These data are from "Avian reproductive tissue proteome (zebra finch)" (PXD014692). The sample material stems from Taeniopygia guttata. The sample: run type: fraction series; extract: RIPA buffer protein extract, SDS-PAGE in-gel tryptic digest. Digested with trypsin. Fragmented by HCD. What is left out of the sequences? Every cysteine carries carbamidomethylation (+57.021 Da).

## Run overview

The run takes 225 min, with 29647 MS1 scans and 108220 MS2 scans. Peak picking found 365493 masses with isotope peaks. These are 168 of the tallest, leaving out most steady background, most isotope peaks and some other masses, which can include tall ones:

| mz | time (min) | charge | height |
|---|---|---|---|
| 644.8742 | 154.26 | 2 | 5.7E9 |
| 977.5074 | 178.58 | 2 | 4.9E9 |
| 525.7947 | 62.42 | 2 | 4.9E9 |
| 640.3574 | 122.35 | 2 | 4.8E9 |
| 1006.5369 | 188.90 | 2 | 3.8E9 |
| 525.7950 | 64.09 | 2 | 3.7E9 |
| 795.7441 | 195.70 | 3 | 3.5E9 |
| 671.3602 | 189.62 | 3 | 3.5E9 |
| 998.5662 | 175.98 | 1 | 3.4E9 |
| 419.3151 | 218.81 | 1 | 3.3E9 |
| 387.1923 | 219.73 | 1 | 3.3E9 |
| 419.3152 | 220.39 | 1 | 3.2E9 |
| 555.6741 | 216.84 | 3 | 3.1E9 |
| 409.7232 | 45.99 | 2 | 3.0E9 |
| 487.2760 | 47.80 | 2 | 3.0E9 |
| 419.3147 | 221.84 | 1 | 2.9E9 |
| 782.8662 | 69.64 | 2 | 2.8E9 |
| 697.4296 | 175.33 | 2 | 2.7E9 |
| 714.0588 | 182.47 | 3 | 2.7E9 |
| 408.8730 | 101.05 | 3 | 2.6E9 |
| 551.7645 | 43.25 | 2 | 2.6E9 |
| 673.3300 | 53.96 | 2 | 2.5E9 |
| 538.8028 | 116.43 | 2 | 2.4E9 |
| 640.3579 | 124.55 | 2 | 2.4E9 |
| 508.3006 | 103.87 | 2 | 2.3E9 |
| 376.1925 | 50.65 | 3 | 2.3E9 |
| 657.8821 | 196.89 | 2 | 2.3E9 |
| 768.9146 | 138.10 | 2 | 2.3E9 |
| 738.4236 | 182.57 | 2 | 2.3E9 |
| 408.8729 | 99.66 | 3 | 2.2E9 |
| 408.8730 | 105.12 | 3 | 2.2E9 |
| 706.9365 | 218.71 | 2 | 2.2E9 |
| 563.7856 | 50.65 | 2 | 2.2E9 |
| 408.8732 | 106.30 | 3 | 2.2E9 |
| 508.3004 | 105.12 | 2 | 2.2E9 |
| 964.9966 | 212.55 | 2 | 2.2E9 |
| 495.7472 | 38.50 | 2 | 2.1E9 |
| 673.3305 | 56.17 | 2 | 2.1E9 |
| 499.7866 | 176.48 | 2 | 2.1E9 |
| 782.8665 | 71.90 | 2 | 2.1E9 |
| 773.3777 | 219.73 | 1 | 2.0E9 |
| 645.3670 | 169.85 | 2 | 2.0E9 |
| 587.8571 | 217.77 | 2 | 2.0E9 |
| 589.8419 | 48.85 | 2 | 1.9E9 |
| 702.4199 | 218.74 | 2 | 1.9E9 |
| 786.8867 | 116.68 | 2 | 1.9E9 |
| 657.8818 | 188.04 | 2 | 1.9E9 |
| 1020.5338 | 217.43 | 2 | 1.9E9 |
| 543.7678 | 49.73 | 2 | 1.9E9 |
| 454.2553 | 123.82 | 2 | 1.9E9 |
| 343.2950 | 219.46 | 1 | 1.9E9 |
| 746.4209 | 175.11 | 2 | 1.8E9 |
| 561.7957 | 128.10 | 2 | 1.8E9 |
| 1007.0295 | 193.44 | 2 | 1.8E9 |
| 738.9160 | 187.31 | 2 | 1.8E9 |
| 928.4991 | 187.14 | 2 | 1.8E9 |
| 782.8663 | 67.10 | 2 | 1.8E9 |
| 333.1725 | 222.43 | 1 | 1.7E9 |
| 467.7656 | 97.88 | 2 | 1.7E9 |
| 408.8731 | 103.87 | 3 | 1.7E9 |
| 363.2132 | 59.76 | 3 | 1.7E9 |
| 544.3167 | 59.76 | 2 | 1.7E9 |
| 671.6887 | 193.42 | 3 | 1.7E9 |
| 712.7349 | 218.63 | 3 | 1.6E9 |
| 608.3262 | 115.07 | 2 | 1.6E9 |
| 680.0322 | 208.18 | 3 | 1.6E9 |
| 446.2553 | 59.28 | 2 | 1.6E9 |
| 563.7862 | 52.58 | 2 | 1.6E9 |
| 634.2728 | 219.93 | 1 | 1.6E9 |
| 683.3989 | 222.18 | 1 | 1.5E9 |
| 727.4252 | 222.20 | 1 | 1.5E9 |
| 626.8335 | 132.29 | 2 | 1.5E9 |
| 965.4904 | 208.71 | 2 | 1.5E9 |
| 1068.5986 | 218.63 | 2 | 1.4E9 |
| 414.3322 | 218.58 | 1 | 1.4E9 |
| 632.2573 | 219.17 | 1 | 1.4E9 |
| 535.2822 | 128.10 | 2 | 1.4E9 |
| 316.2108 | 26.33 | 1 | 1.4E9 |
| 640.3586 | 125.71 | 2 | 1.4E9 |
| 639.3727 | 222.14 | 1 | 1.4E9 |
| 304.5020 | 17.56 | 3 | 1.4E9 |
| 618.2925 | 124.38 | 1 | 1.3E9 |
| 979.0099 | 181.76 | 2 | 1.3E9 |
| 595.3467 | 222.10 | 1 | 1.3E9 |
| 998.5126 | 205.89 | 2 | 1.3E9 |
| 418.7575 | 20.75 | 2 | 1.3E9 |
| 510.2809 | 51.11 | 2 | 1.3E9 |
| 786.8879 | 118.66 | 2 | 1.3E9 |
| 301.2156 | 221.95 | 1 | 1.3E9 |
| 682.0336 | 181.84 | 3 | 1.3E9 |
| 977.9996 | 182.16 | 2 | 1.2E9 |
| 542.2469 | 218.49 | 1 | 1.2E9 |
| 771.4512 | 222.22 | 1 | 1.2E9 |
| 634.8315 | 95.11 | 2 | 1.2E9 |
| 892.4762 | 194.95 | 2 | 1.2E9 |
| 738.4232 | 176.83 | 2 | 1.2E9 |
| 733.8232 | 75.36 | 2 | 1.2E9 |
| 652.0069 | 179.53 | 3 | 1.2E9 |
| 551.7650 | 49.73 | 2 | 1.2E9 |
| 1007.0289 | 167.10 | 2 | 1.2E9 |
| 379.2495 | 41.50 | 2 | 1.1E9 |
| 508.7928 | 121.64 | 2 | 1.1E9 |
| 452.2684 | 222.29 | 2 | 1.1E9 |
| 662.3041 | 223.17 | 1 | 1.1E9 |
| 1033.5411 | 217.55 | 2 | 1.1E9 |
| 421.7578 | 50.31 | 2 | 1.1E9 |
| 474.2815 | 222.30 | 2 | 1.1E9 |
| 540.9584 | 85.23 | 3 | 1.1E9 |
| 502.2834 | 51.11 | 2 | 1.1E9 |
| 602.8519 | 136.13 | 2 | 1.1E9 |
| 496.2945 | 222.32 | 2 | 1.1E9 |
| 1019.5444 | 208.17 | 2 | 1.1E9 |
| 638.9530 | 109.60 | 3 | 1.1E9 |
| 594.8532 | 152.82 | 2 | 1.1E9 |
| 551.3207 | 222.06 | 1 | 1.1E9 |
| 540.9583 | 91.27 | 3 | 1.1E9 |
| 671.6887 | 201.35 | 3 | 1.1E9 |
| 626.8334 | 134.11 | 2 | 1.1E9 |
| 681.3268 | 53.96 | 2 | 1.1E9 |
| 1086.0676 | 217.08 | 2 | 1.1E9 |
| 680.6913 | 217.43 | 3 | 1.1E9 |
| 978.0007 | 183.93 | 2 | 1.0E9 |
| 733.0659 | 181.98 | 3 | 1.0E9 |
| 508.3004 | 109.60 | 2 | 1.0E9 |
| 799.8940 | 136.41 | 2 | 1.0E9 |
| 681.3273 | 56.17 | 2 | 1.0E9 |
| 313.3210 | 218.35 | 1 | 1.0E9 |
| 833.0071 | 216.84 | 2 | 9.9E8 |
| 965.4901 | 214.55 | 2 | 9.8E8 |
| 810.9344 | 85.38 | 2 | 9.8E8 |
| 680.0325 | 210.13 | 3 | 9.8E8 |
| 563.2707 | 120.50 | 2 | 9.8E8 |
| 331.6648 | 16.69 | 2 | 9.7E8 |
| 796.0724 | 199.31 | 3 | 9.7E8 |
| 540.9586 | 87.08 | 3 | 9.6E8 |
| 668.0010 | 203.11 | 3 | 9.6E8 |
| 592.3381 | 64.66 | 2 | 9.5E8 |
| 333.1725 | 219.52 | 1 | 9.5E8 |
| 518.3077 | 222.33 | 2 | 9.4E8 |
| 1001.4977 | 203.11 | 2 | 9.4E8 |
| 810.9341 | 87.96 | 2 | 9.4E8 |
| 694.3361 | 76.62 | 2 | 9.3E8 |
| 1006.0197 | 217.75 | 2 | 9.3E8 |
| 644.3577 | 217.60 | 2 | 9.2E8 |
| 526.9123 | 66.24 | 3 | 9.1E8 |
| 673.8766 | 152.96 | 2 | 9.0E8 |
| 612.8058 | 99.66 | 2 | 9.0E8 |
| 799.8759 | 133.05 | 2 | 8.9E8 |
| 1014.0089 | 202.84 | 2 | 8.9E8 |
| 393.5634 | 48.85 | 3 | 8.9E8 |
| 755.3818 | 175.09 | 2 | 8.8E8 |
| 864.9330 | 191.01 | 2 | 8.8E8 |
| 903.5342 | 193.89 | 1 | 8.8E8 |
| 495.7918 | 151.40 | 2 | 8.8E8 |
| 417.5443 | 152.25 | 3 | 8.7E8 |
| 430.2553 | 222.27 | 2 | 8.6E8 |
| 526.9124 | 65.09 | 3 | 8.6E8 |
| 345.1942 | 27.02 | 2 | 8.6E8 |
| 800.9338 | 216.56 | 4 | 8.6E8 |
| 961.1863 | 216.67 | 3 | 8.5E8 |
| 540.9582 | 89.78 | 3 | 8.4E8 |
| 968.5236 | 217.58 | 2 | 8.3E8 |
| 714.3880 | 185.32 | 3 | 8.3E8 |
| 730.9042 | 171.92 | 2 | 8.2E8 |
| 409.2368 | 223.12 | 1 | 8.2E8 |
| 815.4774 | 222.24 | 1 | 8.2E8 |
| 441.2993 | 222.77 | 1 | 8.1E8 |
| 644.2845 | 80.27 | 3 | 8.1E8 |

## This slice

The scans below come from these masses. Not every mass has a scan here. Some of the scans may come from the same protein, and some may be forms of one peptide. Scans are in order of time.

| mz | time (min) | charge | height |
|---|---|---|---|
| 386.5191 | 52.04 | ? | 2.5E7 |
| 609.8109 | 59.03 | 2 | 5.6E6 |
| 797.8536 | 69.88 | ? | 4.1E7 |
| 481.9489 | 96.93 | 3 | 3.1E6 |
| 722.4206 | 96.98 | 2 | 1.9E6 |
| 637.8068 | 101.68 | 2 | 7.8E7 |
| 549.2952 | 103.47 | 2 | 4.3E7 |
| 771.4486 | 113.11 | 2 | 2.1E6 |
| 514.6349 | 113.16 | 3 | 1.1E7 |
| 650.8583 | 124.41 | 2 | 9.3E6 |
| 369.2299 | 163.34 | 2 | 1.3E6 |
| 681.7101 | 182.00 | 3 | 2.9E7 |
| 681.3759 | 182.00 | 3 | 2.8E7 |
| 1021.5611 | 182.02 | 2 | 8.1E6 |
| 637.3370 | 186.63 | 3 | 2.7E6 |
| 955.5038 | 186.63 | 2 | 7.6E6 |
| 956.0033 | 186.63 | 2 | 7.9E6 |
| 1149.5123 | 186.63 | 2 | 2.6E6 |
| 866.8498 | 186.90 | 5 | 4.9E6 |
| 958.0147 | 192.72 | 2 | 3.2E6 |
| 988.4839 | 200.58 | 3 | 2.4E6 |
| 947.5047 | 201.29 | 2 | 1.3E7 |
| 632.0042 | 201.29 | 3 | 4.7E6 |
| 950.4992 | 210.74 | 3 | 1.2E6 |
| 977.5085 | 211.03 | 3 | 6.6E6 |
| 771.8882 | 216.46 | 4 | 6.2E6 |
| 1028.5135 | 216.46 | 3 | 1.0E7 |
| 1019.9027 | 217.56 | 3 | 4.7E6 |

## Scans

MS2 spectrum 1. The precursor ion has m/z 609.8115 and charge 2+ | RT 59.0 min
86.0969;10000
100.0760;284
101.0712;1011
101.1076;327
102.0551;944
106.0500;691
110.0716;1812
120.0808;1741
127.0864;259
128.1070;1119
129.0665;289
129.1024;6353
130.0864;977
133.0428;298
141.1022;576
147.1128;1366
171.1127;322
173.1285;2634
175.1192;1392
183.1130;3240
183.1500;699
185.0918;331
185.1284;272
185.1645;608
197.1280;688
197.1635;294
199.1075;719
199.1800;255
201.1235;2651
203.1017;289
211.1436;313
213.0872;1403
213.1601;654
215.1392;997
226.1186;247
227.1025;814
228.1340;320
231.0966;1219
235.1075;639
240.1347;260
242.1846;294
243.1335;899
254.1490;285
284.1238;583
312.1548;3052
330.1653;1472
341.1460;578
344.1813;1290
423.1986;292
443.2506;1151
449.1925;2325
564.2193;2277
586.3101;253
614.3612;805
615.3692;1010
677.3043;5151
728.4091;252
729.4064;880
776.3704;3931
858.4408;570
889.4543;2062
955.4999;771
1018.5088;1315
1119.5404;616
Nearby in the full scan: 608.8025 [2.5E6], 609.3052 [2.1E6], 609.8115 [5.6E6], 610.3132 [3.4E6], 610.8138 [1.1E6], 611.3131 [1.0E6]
Ions assigned:
175.1192  y1
449.1925  y3
564.2193  y4
677.3043  y5
776.3704  y6
889.4543  y7
1119.5404  y9
201.1235  b2
330.1653  b3
443.2506  b4
183.1130  b2-H2O
312.1548  b3-H2O
173.1285  a2
185.1645  int LV-CO
203.1017  int TE-CO
213.0872  int TE-H2O
213.1601  int LV
215.1392  int EL-CO
231.0966  int TE
243.1335  int EL
344.1813  int TEL
86.0969  imm. L/I
102.0551  imm. E
133.0428  imm. C(cam)
Top candidate: VTELVLDNCR
Estimated confidence: 0.99
From: Acidic leucine-rich nuclear phosphoprotein 32 family member (ANP32E, H0Z287)

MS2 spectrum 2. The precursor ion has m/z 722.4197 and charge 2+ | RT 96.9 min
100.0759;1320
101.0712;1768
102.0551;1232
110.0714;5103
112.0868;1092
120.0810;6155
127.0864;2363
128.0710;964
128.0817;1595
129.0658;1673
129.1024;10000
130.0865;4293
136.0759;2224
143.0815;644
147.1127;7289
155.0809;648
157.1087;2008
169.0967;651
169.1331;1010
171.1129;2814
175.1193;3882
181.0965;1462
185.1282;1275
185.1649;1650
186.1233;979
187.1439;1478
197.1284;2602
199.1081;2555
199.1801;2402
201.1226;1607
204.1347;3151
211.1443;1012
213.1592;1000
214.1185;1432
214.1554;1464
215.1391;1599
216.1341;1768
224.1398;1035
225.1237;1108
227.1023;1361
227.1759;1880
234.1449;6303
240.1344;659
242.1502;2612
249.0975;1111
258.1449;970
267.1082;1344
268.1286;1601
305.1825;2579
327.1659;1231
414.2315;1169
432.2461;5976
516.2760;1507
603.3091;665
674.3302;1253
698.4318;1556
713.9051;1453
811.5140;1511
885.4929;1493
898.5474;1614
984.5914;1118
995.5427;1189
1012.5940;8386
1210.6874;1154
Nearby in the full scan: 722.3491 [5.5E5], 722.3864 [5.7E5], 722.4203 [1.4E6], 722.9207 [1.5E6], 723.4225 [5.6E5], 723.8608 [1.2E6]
Ions assigned:
147.1127  y1
234.1449  y2
432.2461  y4
698.4318  b6
811.5140  b7
898.5474  b8
1012.5940  b9
1210.6874  b11
129.1024  y1-H2O
130.0865  y1-NH3
216.1341  y2-H2O
414.2315  y4-H2O
984.5914  a9
713.9051  prec-NH3^2+
112.0868  imm. R-NH3
120.0810  imm. F
Top candidate: RPIIFALSNPTSK
Estimated confidence: 0.99
From: Malic enzyme (ME1, A0A674H0X7)

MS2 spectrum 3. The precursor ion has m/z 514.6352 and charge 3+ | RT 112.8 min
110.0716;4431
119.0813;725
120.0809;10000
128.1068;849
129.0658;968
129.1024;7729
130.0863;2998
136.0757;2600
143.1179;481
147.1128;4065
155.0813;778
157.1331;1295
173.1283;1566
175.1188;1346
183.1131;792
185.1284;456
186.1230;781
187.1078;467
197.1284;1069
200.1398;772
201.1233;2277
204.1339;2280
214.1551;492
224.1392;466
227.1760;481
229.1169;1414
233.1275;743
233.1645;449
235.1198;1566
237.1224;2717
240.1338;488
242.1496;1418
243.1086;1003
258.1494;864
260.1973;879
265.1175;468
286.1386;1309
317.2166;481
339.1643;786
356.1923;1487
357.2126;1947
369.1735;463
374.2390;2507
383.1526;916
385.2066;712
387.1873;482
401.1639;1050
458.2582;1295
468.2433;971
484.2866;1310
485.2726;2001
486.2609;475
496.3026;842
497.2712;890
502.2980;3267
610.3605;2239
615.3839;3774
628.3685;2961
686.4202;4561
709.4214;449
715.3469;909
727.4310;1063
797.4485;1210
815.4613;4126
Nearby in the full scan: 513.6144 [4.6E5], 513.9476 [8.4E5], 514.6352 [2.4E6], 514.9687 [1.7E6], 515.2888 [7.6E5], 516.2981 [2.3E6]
Ions assigned:
147.1128  y1
260.1973  y2
374.2390  y3
502.2980  y4
615.3839  y5
686.4202  y6
815.4613  y7
357.2126  b3
628.3685  b6
727.4310  b7
129.1024  y1-H2O
130.0863  y1-NH3
484.2866  y4-H2O
485.2726  y4-NH3
797.4485  y7-H2O
610.3605  b6-H2O
709.4214  b7-H2O
286.1386  int DLG
356.1923  int LQN
387.1873  int DLGT
Top candidate: IKDLGTVEALQNLK
Estimated confidence: 0.99
From: Acidic leucine-rich nuclear phosphoprotein 32 family member (ANP32E, H0Z287)

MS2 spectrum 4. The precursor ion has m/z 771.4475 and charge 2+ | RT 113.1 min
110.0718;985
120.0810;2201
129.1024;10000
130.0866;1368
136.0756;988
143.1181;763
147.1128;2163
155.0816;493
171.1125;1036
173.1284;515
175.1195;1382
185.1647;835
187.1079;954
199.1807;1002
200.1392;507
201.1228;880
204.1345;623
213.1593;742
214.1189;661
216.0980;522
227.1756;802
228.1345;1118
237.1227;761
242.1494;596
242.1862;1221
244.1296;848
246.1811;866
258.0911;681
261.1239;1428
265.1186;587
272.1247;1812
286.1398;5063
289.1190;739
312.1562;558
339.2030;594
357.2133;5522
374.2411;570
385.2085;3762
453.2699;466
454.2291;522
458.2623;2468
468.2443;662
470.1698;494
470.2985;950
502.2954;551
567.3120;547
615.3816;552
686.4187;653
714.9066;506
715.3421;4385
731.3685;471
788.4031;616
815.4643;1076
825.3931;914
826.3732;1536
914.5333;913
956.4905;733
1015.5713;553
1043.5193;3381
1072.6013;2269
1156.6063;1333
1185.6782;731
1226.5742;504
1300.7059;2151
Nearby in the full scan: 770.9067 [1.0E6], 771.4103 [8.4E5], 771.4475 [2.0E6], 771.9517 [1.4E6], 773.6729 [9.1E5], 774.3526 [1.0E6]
The same neutral mass as scan 3, at another charge and at about the same time. Recurring here: that scan's b3, y1, y3, y4, y5, y6 and y7.
Ions assigned:
147.1128  y1
374.2411  y3
502.2954  y4
615.3816  y5
686.4187  y6
815.4643  y7
914.5333  y8
1015.5713  y9
1072.6013  y10
1185.6782  y11
1300.7059  y12
714.9066  y13^2+
242.1862  b2
357.2133  b3
470.2985  b4
129.1024  y1-H2O
130.0866  y1-NH3
339.2030  b3-H2O
453.2699  b4-NH3
Top candidate: IKDLGTVEALQNLK
Estimated confidence: 0.99
From: Acidic leucine-rich nuclear phosphoprotein 32 family member (ANP32E, H0Z287)
Apparently also in the isolation window: LGDVISIQPCPDVK/2 at m/z 770.91, with b2 171.1125, y2 246.1811, b3 286.1398, b4 385.2085, y4 458.2623, y6 715.3421, y8 956.4905, y9 1043.5193, y10 1156.6063

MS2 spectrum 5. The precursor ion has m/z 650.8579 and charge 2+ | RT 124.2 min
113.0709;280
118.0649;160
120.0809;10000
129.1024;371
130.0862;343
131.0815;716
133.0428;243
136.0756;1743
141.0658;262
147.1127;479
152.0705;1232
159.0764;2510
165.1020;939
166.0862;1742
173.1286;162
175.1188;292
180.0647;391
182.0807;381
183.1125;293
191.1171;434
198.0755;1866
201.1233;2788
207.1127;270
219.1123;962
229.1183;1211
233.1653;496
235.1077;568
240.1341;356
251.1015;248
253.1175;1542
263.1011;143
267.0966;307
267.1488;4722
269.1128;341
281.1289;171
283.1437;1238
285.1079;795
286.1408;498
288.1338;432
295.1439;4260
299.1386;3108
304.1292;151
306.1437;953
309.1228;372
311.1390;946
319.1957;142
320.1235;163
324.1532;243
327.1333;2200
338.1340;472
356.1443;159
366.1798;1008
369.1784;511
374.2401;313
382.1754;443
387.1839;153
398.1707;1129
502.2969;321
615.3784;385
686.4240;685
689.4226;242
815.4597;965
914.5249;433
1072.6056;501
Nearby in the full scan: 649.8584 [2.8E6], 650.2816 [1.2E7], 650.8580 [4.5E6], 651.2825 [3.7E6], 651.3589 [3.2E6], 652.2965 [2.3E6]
Compared with scan 4, this peptide measures about 241.18 Da lighter. The peaks in common include scan 4's y1, y3, y4, y5, y6, y7, y8 and y10. Shifted by that mass: that scan's b4 to 229.1183 (b2 here).
Ions assigned:
147.1127  y1
374.2401  y3
502.2969  y4
615.3784  y5
686.4240  y6
815.4597  y7
914.5249  y8
1072.6056  y10
229.1183  b2
286.1408  b3
387.1839  b4
129.1024  y1-H2O
130.0862  y1-NH3
369.1784  b4-H2O
201.1233  a2
Top candidate: DLGTVEALQNLK
Estimated confidence: 0.99
From: Acidic leucine-rich nuclear phosphoprotein 32 family member (ANP32E, H0Z287)

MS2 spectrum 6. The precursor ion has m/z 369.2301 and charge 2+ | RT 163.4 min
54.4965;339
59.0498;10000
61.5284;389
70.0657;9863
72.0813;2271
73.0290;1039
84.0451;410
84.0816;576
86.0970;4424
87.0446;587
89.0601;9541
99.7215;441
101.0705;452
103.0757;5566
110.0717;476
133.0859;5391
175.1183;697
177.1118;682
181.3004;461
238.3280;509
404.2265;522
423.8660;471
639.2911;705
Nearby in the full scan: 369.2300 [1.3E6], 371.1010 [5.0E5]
Ions assigned: no assignments
Top candidate: none found

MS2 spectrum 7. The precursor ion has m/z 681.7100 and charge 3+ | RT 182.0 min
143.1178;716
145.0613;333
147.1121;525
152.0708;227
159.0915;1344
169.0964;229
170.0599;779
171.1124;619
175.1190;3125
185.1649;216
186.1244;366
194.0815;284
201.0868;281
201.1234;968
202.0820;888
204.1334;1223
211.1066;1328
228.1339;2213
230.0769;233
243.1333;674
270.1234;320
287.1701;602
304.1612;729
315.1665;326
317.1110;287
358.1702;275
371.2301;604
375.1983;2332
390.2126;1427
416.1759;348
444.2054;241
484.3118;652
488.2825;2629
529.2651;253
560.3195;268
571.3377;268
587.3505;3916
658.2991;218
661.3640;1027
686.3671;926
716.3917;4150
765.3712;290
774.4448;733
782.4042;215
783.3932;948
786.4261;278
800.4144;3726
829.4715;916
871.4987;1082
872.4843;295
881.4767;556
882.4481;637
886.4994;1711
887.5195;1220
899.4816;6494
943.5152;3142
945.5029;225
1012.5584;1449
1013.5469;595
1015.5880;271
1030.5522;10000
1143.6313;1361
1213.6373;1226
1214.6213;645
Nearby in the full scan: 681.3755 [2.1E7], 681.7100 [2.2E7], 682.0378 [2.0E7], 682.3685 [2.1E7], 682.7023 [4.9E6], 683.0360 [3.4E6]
Ions assigned:
175.1190  y1
304.1612  y2
375.1983  y3
488.2825  y4
587.3505  y5
716.3917  y6
829.4715  y7
886.4994  y8
943.5152  y9
1030.5522  y10
1143.6313  y11
371.2301  b3
484.3118  b4
571.3377  b5
686.3671  b6
800.4144  b7
899.4816  b8
1012.5584  b9
1213.6373  b12
358.1702  y3-NH3
782.4042  b7-H2O
783.3932  b7-NH3
881.4767  b8-H2O
882.4481  b8-NH3
143.1178  int GL-CO
145.0613  int SG
171.1124  int GL
201.0868  int AE
201.1234  int LS
202.0820  int SGG
228.1339  int GGL
230.0769  int DN
243.1333  int LE
315.1665  int ISGG
317.1110  int SDN
416.1759  int SDNV
Top candidate: KLELSDNVISGGLEVLAER with an M+1 precursor
Estimated confidence: 0.99
From: Acidic leucine-rich nuclear phosphoprotein 32 family member (ANP32E, H0Z287)

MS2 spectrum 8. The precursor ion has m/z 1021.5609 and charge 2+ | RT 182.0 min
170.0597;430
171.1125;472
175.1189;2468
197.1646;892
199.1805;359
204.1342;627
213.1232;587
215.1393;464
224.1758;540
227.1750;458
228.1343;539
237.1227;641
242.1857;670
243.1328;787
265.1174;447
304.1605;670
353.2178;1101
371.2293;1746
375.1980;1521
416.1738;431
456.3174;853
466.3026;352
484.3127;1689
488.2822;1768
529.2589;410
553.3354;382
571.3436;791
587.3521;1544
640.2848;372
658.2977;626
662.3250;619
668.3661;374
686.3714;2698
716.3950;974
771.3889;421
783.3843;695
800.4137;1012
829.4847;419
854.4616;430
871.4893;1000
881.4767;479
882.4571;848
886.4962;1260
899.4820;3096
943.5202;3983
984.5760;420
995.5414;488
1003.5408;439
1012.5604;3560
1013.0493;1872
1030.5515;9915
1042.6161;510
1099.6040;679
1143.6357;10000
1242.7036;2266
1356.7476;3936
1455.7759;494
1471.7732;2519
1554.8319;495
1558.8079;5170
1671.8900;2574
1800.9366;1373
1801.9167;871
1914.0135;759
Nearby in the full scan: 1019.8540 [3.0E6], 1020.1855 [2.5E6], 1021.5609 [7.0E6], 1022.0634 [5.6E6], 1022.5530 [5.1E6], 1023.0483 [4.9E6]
Ions assigned:
175.1189  y1
304.1605  y2
375.1980  y3
488.2822  y4
587.3521  y5
716.3950  y6
829.4847  y7
886.4962  y8
943.5202  y9
1030.5515  y10
1143.6357  y11
1242.7036  y12
1356.7476  y13
1471.7732  y14
1558.8079  y15
1671.8900  y16
1800.9366  y17
1914.0135  y18
242.1857  b2
371.2293  b3
484.3127  b4
571.3436  b5
686.3714  b6
800.4137  b7
899.4820  b8
1012.5604  b9
1099.6040  b10
1455.7759  b14
1554.8319  b15
771.3889  y15-NH3^2+
224.1758  b2-H2O
353.2178  b3-H2O
466.3026  b4-H2O
553.3354  b5-H2O
668.3661  b6-H2O
783.3843  b7-NH3
881.4767  b8-H2O
882.4571  b8-NH3
995.5414  b9-NH3
456.3174  a4
871.4893  a8
984.5760  a9
1013.0493  prec-NH3^2+
171.1125  int GL
215.1393  int LE-CO
228.1343  int GGL
243.1328  int LE
416.1738  int SDNV
Top candidate: KLELSDNVISGGLEVLAER
Estimated confidence: 0.99
From: Acidic leucine-rich nuclear phosphoprotein 32 family member (ANP32E, H0Z287)

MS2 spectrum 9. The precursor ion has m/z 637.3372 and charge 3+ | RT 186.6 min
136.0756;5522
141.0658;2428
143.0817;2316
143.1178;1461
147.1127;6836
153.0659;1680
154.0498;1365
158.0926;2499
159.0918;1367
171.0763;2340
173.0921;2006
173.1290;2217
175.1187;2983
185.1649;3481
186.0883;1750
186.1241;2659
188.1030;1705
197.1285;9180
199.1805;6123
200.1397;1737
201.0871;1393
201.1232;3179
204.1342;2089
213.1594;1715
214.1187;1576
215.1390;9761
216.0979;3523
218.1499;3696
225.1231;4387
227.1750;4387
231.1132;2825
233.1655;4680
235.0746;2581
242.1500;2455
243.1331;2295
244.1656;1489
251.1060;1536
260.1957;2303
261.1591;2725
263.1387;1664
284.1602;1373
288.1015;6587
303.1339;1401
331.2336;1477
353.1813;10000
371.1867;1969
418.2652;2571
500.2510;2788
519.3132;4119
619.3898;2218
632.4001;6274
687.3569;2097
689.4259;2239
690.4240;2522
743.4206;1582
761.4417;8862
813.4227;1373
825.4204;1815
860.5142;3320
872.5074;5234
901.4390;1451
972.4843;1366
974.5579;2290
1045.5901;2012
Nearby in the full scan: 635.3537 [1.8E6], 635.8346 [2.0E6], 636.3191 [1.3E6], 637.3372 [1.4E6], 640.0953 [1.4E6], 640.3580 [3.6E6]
Ions assigned:
147.1127  y1
218.1499  y2
331.2336  y3
418.2652  y4
519.3132  y5
632.4001  y6
761.4417  y7
860.5142  y8
974.5579  y9
1045.5901  y10
243.1331  b2
371.1867  b3
200.1397  y2-H2O
201.1232  y2-NH3
743.4206  y7-H2O
225.1231  b2-H2O
353.1813  b3-H2O
500.2510  b4-H2O
215.1390  a2
Top candidate: ELQFLSM[+15.9949]ANVELTSLAK
Estimated confidence: 0.99
From: Acidic leucine-rich nuclear phosphoprotein 32 family member (ANP32E, H0Z287)

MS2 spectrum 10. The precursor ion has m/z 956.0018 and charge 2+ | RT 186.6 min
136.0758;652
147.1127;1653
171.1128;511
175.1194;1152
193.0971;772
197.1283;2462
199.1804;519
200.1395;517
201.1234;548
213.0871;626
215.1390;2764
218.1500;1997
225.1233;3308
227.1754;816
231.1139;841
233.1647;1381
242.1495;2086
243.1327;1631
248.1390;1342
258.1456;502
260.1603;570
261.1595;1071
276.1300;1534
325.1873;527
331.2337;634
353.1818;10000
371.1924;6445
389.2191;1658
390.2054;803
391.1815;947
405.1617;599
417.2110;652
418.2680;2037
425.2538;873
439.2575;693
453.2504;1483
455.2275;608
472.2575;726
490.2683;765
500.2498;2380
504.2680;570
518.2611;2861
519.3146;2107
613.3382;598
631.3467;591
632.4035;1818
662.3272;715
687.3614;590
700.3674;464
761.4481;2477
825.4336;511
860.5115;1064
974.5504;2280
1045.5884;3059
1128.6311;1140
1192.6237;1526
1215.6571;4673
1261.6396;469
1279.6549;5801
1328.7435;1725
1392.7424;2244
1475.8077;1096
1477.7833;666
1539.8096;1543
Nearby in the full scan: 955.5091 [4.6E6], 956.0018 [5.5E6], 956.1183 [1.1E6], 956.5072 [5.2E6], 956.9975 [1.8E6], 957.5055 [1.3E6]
Ions assigned:
147.1127  y1
218.1500  y2
331.2337  y3
418.2680  y4
519.3146  y5
632.4035  y6
761.4481  y7
860.5115  y8
974.5504  y9
1045.5884  y10
1192.6237  y11
1279.6549  y12
1392.7424  y13
1539.8096  y14
243.1327  b2
371.1924  b3
518.2611  b4
631.3467  b5
200.1395  y2-H2O
201.1234  y2-NH3
1128.6311  y11-CH4SO
1215.6571  y12-CH4SO
1261.6396  y12-H2O
1328.7435  y13-CH4SO
1475.8077  y14-CH4SO
825.4336  y15-H2O^2+
225.1233  b2-H2O
353.1818  b3-H2O
500.2498  b4-H2O
613.3382  b5-H2O
700.3674  b6-H2O
215.1390  a2
490.2683  a4
233.1647  int FL-CO
242.1495  int LQ
261.1595  int FL
389.2191  int LQF
Top candidate: ELQFLSM[+15.9949]ANVELTSLAK with an M+1 precursor
Estimated confidence: 0.99
From: Acidic leucine-rich nuclear phosphoprotein 32 family member (ANP32E, H0Z287)

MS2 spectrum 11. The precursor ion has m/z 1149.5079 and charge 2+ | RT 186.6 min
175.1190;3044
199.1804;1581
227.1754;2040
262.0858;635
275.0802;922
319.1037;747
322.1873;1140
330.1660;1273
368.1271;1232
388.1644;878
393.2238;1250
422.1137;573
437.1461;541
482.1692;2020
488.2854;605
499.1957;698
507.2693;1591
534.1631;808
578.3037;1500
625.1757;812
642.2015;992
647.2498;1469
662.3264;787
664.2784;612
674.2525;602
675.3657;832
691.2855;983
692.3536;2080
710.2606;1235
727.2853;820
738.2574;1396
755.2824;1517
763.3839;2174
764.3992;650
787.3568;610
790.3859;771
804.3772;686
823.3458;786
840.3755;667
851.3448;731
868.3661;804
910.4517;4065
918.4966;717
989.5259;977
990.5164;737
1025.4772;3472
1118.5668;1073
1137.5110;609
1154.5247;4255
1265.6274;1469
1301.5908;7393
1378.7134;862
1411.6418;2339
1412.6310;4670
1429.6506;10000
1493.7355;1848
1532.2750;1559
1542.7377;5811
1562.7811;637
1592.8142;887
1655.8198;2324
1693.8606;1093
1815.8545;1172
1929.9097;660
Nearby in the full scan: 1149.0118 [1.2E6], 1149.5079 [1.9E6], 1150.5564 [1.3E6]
Ions assigned:
175.1190  y1
322.1873  y2
393.2238  y3
507.2693  y4
578.3037  y5
692.3536  y6
763.3839  y7
910.4517  y8
1025.4772  y9
1154.5247  y10
1301.5908  y11
1429.6506  y12
1542.7377  y13
1655.8198  y14
1815.8545  y15
1929.9097  y16
368.1271  b3
482.1692  b4
642.2015  b5
755.2824  b6
868.3661  b7
1411.6418  y12-H2O
1412.6310  y12-NH3
625.1757  b5-NH3
691.2855  b6-CH4SO
738.2574  b6-NH3
851.3448  b7-NH3
727.2853  a6
840.3755  a7
199.1804  int LI-CO
227.1754  int LI
262.0858  int M[+15.9949]N
275.0802  int NC
388.1644  int NCL
422.1137  int M[+15.9949]NC
Top candidate: YGM[+15.9949]NCLIQFEDFANANAFR with an M+1 precursor
Estimated confidence: 0.99
From: Malic enzyme (ME1, A0A674H0X7)

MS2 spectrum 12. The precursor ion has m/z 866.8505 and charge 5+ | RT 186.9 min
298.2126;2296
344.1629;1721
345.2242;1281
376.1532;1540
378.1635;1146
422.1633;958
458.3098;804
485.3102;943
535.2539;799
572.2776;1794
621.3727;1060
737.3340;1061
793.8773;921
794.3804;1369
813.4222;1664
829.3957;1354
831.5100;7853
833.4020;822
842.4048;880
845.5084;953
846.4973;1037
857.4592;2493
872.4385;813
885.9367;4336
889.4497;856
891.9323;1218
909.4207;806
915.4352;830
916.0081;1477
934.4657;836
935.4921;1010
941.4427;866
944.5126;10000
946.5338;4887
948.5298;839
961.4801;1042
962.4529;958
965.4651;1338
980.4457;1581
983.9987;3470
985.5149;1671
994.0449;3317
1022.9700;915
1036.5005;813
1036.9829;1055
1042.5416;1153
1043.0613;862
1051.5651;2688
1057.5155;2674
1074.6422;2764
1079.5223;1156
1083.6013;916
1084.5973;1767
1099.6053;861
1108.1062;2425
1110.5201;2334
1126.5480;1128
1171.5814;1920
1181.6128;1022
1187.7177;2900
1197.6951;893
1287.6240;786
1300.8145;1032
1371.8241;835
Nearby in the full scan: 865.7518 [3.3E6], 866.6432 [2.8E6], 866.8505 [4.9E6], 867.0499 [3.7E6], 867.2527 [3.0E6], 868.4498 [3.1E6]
Ions assigned:
345.2242  y3
458.3098  y4
621.3727  y5
831.5100  y7
946.5338  y8
1074.6422  y9
1187.7177  y10
1300.8145  y11
1371.8241  y12
916.0081  y16^2+
944.5126  y17^2+
994.0449  y18^2+
1051.5651  y19^2+
1108.1062  y20^2+
1181.6128  y21^2+
298.2126  b3
829.3957  b15^2+
885.9367  b16^2+
934.4657  b17^2+
983.9987  b18^2+
1057.5155  b19^2+
1171.5814  b21^2+
1043.0613  y19-NH3^2+
344.1629  int PVM[+15.9949]
376.1532  int M[+15.9949]LD
572.2776  int PVM[+15.9949]LD
Top candidate: LALYTACGGVKPHECLPVM[+15.9949]LDVGTDNEALLKDPLYIGLR with an M+2 precursor
Estimated confidence: 0.99
From: Malic enzyme (ME1, A0A674H0X7)

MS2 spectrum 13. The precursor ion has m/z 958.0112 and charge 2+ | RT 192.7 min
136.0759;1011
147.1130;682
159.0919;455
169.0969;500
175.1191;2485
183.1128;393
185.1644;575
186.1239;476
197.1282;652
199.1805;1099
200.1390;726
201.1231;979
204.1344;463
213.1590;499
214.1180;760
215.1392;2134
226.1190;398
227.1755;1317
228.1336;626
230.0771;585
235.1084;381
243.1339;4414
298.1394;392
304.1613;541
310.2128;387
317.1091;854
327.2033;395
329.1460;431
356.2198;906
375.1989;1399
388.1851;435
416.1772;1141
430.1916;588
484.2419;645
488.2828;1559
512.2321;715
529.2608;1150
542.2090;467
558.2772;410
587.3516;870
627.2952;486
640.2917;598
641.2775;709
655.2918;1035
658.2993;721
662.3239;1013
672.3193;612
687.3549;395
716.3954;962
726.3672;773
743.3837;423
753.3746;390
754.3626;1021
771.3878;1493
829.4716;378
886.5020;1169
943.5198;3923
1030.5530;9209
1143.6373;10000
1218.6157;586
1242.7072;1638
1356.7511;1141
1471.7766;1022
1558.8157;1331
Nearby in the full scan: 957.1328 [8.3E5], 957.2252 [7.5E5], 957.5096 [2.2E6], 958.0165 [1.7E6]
Ions assigned:
175.1191  y1
304.1613  y2
375.1989  y3
488.2828  y4
587.3516  y5
716.3954  y6
829.4716  y7
886.5020  y8
943.5198  y9
1030.5530  y10
1143.6373  y11
1242.7072  y12
1356.7511  y13
1471.7766  y14
1558.8157  y15
243.1339  b2
356.2198  b3
558.2772  b5
672.3193  b6
771.3878  b7
655.2918  b6-NH3
753.3746  b7-H2O
754.3626  b7-NH3
215.1392  a2
183.1128  int LS-H2O
185.1644  int VI-CO
186.1239  int NV-CO
201.1231  int LS
213.1590  int VI
214.1180  int NV
228.1336  int GGL
230.0771  int DN
317.1091  int SDN
327.2033  int NVI
329.1460  int DNV
416.1772  int SDNV
430.1916  int LSDN
Top candidate: LELSDNVISGGLEVLAER with an M+1 precursor
Estimated confidence: 0.99
From: Acidic leucine-rich nuclear phosphoprotein 32 family member (ANP32E, H0Z287)

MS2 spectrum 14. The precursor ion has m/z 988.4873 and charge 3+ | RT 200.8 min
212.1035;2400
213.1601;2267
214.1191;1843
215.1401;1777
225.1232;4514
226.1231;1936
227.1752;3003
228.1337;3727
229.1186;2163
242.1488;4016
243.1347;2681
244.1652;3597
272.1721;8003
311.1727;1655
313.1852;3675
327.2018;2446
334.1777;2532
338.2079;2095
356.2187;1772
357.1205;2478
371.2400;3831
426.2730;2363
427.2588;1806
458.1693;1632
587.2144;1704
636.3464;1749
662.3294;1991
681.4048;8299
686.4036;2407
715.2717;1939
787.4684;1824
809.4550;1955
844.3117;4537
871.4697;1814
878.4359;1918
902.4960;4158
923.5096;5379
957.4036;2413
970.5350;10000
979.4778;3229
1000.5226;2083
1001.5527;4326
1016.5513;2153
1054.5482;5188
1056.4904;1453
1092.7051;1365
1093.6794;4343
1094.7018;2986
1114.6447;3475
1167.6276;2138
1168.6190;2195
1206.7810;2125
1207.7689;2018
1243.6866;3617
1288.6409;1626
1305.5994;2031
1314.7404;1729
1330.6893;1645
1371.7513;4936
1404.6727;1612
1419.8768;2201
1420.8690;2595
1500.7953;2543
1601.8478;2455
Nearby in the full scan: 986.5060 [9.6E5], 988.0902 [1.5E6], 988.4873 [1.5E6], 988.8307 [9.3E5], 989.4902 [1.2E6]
Ions assigned:
272.1721  y2
371.2400  y3
681.4048  y6
809.4550  y7
923.5096  y8
1054.5482  y9
1167.6276  y10
1330.6893  y11
334.1777  b3
1305.5994  b12
1404.6727  b13
878.4359  y15-NH3^2+
311.1727  int PNV
313.1852  int NVV
Top candidate: AVYLGELSNDQDVVEYIMNQPNVVPR with an M+1 precursor
Estimated confidence: 0.85
From: UDP-glucose ceramide glucosyltransferase-like 1 (UGGT1, H0Z5P1)

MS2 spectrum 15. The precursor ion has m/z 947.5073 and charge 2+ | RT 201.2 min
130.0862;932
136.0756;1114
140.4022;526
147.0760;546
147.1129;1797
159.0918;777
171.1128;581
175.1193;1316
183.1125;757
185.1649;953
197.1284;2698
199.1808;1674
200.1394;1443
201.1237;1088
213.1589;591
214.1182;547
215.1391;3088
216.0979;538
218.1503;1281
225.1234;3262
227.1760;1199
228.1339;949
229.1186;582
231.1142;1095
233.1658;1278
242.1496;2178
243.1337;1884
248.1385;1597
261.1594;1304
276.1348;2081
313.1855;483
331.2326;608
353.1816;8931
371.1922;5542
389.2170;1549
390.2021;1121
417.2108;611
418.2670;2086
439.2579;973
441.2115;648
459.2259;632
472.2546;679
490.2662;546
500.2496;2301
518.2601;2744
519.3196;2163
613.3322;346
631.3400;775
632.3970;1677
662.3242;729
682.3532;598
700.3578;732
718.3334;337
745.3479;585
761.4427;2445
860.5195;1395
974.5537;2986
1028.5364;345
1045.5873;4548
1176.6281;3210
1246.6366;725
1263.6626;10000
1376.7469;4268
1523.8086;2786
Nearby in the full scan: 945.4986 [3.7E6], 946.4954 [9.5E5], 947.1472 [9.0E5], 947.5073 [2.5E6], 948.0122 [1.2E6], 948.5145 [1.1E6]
Relative to scan 9, the neutral mass is about 15.99 Da lighter. The peaks in common include scan 9's y2, y3, y4, y5, y6, y7, y9 and y10.
Ions assigned:
147.1129  y1
218.1503  y2
331.2326  y3
418.2670  y4
519.3196  y5
632.3970  y6
761.4427  y7
974.5537  y9
1045.5873  y10
1176.6281  y11
1263.6626  y12
1376.7469  y13
1523.8086  y14
243.1337  b2
371.1922  b3
518.2601  b4
631.3400  b5
130.0862  y1-NH3
200.1394  y2-H2O
201.1237  y2-NH3
1246.6366  y12-NH3
225.1234  b2-H2O
353.1816  b3-H2O
500.2496  b4-H2O
613.3322  b5-H2O
215.1391  a2
490.2662  a4
214.1182  int NV
229.1186  int VE
233.1658  int FL-CO
242.1496  int LQ
248.1385  int QF-CO
261.1594  int FL
276.1348  int QF
389.2170  int LQF
Top candidate: ELQFLSMANVELTSLAK
Estimated confidence: 0.99
From: Acidic leucine-rich nuclear phosphoprotein 32 family member (ANP32E, H0Z287)

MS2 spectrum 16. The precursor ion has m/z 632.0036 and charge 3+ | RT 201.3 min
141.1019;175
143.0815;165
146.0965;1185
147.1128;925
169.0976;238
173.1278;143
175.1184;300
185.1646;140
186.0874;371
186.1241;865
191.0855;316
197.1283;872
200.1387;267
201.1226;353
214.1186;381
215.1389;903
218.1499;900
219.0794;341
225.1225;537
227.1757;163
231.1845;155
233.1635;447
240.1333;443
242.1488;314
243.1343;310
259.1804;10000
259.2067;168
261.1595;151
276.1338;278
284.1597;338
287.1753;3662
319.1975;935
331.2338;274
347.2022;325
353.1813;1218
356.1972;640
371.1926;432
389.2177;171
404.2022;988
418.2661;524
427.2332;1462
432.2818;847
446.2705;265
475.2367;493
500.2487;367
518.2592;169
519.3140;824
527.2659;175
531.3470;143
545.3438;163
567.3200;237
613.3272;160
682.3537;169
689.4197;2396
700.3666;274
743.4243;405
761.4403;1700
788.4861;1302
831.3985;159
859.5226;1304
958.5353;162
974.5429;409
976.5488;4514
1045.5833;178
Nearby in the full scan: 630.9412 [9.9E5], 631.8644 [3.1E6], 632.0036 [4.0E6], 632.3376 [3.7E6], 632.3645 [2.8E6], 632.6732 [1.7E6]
Same neutral mass as scan 15, in a different charge state and at about the same time. Recurring here: scan 15's y1, y2, y3, y4, y5, y7, y9 and y10.
Ions assigned:
147.1128  y1
218.1499  y2
331.2338  y3
418.2661  y4
519.3140  y5
761.4403  y7
974.5429  y9
1045.5833  y10
243.1343  b2
371.1926  b3
518.2592  b4
200.1387  y2-H2O
201.1226  y2-NH3
743.4243  y7-H2O
225.1225  b2-H2O
353.1813  b3-H2O
500.2487  b4-H2O
700.3666  b6-H2O
215.1389  a2
389.2177  int LQF
Top candidate: ELQFLSMANVELTSLAK
Estimated confidence: 0.99
From: Acidic leucine-rich nuclear phosphoprotein 32 family member (ANP32E, H0Z287)

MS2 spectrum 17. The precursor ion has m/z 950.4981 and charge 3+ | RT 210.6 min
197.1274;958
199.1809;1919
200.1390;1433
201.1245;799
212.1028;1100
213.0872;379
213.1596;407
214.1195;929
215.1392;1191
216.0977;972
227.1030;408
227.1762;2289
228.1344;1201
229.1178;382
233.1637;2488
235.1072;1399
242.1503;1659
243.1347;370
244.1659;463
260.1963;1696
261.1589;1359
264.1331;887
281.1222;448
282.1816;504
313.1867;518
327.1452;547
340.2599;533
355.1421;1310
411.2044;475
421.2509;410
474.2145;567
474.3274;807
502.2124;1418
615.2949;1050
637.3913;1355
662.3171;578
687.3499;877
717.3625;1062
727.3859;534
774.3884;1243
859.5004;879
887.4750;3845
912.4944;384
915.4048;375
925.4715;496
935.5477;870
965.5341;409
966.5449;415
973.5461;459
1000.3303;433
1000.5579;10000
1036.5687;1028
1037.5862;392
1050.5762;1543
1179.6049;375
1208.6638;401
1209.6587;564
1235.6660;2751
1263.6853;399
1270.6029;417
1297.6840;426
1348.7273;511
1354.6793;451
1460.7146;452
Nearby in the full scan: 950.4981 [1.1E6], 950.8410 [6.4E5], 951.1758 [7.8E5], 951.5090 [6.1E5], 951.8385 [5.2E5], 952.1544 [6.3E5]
Ions assigned:
260.1963  y2
474.3274  y4
637.3913  y5
935.5477  y8
1050.5762  y9
1235.6660  y11
1348.7273  y12
925.4715  y16^2+
717.3625  b6
774.3884  b7
887.4750  b8
1000.5579  b9
1354.6793  b12
1179.6049  b21-H2O^2+
212.1028  a2
197.1274  int TI-H2O
199.1809  int LL-CO
200.1390  int LN-CO
215.1392  int TI
227.1762  int LL
228.1344  int LN
233.1637  int FL-CO
242.1503  int QL
261.1589  int FL
355.1421  int PPC
502.2124  int PPCF
615.2949  int PPCFL
Top candidate: [-17.0265]-QQLNIHGLLPPCFLGQDAQVYTILK
Estimated confidence: 0.90
From: Malic enzyme (ME1, A0A674H0X7)

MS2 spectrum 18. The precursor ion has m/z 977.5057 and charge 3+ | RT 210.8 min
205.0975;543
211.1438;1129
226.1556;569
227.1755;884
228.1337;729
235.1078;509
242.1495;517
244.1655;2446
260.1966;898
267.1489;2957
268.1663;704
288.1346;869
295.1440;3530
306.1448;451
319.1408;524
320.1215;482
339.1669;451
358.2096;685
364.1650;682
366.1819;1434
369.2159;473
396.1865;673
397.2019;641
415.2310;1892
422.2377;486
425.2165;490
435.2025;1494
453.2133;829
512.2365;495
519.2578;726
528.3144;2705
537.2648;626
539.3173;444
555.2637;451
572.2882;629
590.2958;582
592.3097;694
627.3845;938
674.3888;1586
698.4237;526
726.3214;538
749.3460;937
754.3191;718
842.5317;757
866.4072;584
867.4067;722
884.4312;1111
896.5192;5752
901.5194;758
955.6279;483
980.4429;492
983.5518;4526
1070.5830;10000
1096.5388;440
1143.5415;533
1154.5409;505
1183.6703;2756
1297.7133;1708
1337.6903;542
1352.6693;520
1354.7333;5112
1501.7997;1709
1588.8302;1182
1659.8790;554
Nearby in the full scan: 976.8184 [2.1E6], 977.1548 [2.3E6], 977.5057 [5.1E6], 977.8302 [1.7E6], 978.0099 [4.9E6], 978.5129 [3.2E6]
Ions assigned:
260.1966  y2
842.5317  y7
955.6279  y8
1096.5388  y18^2+
227.1755  b2
Top candidate: IIGPLEDGEM[+15.9949]FNQDDFHLLENIILK with an M+1 precursor
Estimated confidence: 0.50
From: UDP-glucose ceramide glucosyltransferase-like 1 (UGGT1, H0Z5P1), if the peptide is right

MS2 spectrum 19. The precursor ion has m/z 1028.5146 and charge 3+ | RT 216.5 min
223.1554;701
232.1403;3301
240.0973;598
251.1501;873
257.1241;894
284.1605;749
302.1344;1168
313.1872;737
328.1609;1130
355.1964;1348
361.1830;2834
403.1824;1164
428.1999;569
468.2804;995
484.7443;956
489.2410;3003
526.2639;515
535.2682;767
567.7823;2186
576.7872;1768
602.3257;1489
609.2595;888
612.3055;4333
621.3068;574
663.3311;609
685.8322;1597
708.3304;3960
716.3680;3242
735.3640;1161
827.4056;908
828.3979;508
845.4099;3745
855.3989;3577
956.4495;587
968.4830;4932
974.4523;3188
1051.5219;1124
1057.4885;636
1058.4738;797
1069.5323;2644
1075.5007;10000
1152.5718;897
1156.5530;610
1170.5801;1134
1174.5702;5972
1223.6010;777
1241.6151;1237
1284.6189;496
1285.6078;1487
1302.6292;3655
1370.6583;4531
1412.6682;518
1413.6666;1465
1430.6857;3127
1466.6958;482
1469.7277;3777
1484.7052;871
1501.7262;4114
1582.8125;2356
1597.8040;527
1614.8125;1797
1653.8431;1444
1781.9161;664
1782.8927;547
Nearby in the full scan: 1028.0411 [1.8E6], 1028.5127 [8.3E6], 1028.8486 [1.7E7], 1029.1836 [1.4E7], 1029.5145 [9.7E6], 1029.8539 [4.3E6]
Ions assigned:
232.1403  y2
361.1830  y3
489.2410  y4
602.3257  y5
716.3680  y6
845.4099  y7
974.4523  y8
1075.5007  y9
1174.5702  y10
1302.6292  y11
1430.6857  y12
1501.7262  y13
1614.8125  y14
251.1501  b2
609.2595  b5
708.3304  b6
855.3989  b7
428.1999  b7^2+
968.4830  b8
484.7443  b8^2+
1069.5323  b9
535.2682  b9^2+
1170.5801  b10
1241.6151  b11
621.3068  b11^2+
1370.6583  b12
685.8322  b12^2+
1469.7277  b13
735.3640  b13^2+
1582.8125  b14
1653.8431  b15
1781.9161  b16
827.4056  y7-H2O
956.4495  y8-H2O
1057.4885  y9-H2O
1058.4738  y9-NH3
1156.5530  y10-H2O
1284.6189  y11-H2O
1285.6078  y11-NH3
1412.6682  y12-H2O
1413.6666  y12-NH3
1484.7052  y13-NH3
1051.5219  b9-H2O
526.2639  b9-H2O^2+
1152.5718  b10-H2O
576.7872  b10-H2O^2+
1223.6010  b11-H2O
612.3055  b11-H2O^2+
223.1554  a2
257.1241  int QQ
302.1344  int TAE
313.1872  int IAQ
328.1609  int AQQ
403.1824  int TTAE
Top candidate: HIDENVFLTTAEVIAQQVTEENLQEGR
Estimated confidence: 0.99
From: Malic enzyme (ME1, A0A674H0X7)

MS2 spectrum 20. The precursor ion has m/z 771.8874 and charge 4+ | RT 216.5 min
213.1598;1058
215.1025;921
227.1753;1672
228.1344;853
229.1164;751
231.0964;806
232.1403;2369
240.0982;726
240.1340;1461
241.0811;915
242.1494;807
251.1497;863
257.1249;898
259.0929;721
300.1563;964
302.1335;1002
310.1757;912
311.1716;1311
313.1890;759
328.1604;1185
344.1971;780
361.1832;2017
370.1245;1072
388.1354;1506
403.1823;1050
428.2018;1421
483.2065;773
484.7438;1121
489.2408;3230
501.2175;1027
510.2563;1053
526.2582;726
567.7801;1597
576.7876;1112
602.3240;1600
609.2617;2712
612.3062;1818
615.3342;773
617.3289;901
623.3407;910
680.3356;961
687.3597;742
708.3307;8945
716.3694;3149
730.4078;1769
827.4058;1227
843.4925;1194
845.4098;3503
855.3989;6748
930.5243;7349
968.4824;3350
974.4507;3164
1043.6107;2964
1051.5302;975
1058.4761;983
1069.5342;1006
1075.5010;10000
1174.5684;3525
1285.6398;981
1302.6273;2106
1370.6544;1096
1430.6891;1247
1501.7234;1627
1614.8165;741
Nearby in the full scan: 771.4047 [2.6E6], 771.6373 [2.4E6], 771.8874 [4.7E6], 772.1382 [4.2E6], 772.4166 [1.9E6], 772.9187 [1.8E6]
Ions assigned:
232.1403  y2
361.1832  y3
489.2408  y4
602.3240  y5
716.3694  y6
845.4098  y7
974.4507  y8
1075.5010  y9
1174.5684  y10
1302.6273  y11
1430.6891  y12
1501.7234  y13
1614.8165  y14
251.1497  b2
609.2617  b5
708.3307  b6
855.3989  b7
428.2018  b7^2+
968.4824  b8
484.7438  b8^2+
1069.5342  b9
1370.6544  b12
827.4058  y7-H2O
1058.4761  y9-NH3
526.2582  b9-H2O^2+
576.7876  b10-H2O^2+
612.3062  b11-H2O^2+
680.3356  a6
213.1598  int VI
228.1344  int QV
229.1164  int ID
231.0964  int TE
241.0811  int EE-H2O
242.1494  int LQ
257.1249  int QQ
259.0929  int EE
300.1563  int AEV
302.1335  int TAE
313.1890  int IAQ
328.1604  int AQQ
403.1823  int TTAE
Top candidate: HIDENVFLTTAEVIAQQVTEENLQEGR with an M+1 precursor
Estimated confidence: 0.99
From: Malic enzyme (ME1, A0A674H0X7)

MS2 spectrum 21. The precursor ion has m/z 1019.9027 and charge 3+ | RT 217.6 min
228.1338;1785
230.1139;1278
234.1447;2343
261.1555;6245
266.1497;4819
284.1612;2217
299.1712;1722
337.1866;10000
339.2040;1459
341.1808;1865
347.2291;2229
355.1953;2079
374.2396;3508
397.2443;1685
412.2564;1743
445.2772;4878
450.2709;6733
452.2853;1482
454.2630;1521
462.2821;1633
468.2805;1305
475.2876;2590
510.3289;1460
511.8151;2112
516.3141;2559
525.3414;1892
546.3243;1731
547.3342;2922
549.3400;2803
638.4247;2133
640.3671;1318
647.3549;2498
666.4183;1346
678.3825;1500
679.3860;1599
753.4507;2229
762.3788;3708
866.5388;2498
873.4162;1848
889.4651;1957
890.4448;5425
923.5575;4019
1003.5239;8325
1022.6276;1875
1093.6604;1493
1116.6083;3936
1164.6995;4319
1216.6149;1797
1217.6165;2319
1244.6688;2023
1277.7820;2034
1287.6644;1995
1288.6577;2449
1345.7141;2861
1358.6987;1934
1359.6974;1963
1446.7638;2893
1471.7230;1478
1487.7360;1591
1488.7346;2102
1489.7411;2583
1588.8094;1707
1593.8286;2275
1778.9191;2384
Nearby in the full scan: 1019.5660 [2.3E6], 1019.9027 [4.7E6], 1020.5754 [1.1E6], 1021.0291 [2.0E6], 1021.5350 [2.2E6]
Ions assigned:
261.1555  y2
374.2396  y3
445.2772  y4
516.3141  y5
647.3549  y6
762.3788  y7
890.4448  y8
1003.5239  y9
1116.6083  y10
1244.6688  y11
1345.7141  y12
1446.7638  y13
1593.8286  y14
1778.9191  y17
454.2630  b4
640.3671  b6
753.4507  b7
866.5388  b8
923.5575  b9
462.2821  b9^2+
1022.6276  b10
511.8151  b10^2+
1093.6604  b11
547.3342  b11^2+
1164.6995  b12
1277.7820  b13
873.4162  y8-NH3
339.2040  b3-H2O
228.1338  int LN
230.1139  int TQ
266.1497  int PSV-H2O
284.1612  int PSV
299.1712  int ALN
397.2443  int PSVL
412.2564  int KPSV
510.3289  int PSVLI
Top candidate: DIKPSVLIGVAAIGGAFTTQILQDMAALNK with an M+2 precursor
Estimated confidence: 0.99
From: Malic enzyme (ME1, A0A674H0X7)

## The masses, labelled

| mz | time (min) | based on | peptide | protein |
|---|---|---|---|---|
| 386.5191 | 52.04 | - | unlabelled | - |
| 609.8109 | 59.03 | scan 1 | VTELVLDNCR | ANP32E |
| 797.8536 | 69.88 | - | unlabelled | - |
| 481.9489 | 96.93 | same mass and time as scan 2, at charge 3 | RPIIFALSNPTSK | ME1 |
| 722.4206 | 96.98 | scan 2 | RPIIFALSNPTSK | ME1 |
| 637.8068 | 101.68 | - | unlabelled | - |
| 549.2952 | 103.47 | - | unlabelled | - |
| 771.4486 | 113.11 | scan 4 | IKDLGTVEALQNLK | ANP32E |
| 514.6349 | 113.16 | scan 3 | IKDLGTVEALQNLK | ANP32E |
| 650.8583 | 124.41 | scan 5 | DLGTVEALQNLK | ANP32E |
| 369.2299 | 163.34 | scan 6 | unlabelled | - |
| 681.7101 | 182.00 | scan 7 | KLELSDNVISGGLEVLAER with an M+1 precursor | ANP32E |
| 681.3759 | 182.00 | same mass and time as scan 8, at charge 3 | KLELSDNVISGGLEVLAER | ANP32E |
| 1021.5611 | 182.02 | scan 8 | KLELSDNVISGGLEVLAER | ANP32E |
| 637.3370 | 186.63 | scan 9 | ELQFLSM[+15.9949]ANVELTSLAK | ANP32E |
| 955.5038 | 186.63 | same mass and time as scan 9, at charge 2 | ELQFLSM[+15.9949]ANVELTSLAK | ANP32E |
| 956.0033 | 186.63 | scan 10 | ELQFLSM[+15.9949]ANVELTSLAK with an M+1 precursor | ANP32E |
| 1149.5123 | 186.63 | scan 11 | YGM[+15.9949]NCLIQFEDFANANAFR with an M+1 precursor | ME1 |
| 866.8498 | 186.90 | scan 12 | LALYTACGGVKPHECLPVM[+15.9949]LDVGTDNEALLKDPLYIGLR with an M+2 precursor | ME1 |
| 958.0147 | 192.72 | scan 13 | LELSDNVISGGLEVLAER with an M+1 precursor | ANP32E |
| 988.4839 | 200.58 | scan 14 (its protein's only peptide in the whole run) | AVYLGELSNDQDVVEYIMNQPNVVPR with an M+1 precursor | UGGT1 (rests on one peptide) |
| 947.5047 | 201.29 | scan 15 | ELQFLSMANVELTSLAK | ANP32E |
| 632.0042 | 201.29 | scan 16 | ELQFLSMANVELTSLAK | ANP32E |
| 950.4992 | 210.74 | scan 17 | [-17.0265]-QQLNIHGLLPPCFLGQDAQVYTILK | ME1 |
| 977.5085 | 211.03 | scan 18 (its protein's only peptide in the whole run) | IIGPLEDGEM[+15.9949]FNQDDFHLLENIILK with an M+1 precursor (uncertain) | UGGT1, if the peptide is right (rests on one peptide) |
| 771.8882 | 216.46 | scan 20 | HIDENVFLTTAEVIAQQVTEENLQEGR with an M+1 precursor | ME1 |
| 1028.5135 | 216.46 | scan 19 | HIDENVFLTTAEVIAQQVTEENLQEGR | ME1 |
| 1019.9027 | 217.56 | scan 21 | DIKPSVLIGVAAIGGAFTTQILQDMAALNK with an M+2 precursor | ME1 |

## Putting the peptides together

- Scans 1, 3, 4, 5, 7, 8, 9, 10, 13, 15 and 16: 6 peptides of Acidic leucine-rich nuclear phosphoprotein 32 family member (ANP32E, H0Z287). These scans cover residues 19-28, 43-59, 68-86 and 100-113 of its 254 residues.
- Scans 2, 11, 12, 17, 19, 20 and 21: 6 peptides of Malic enzyme (ME1, A0A674H0X7). These scans cover residues 45-69, 183-221, 245-263, 379-421 and 481-507 of its 577 residues.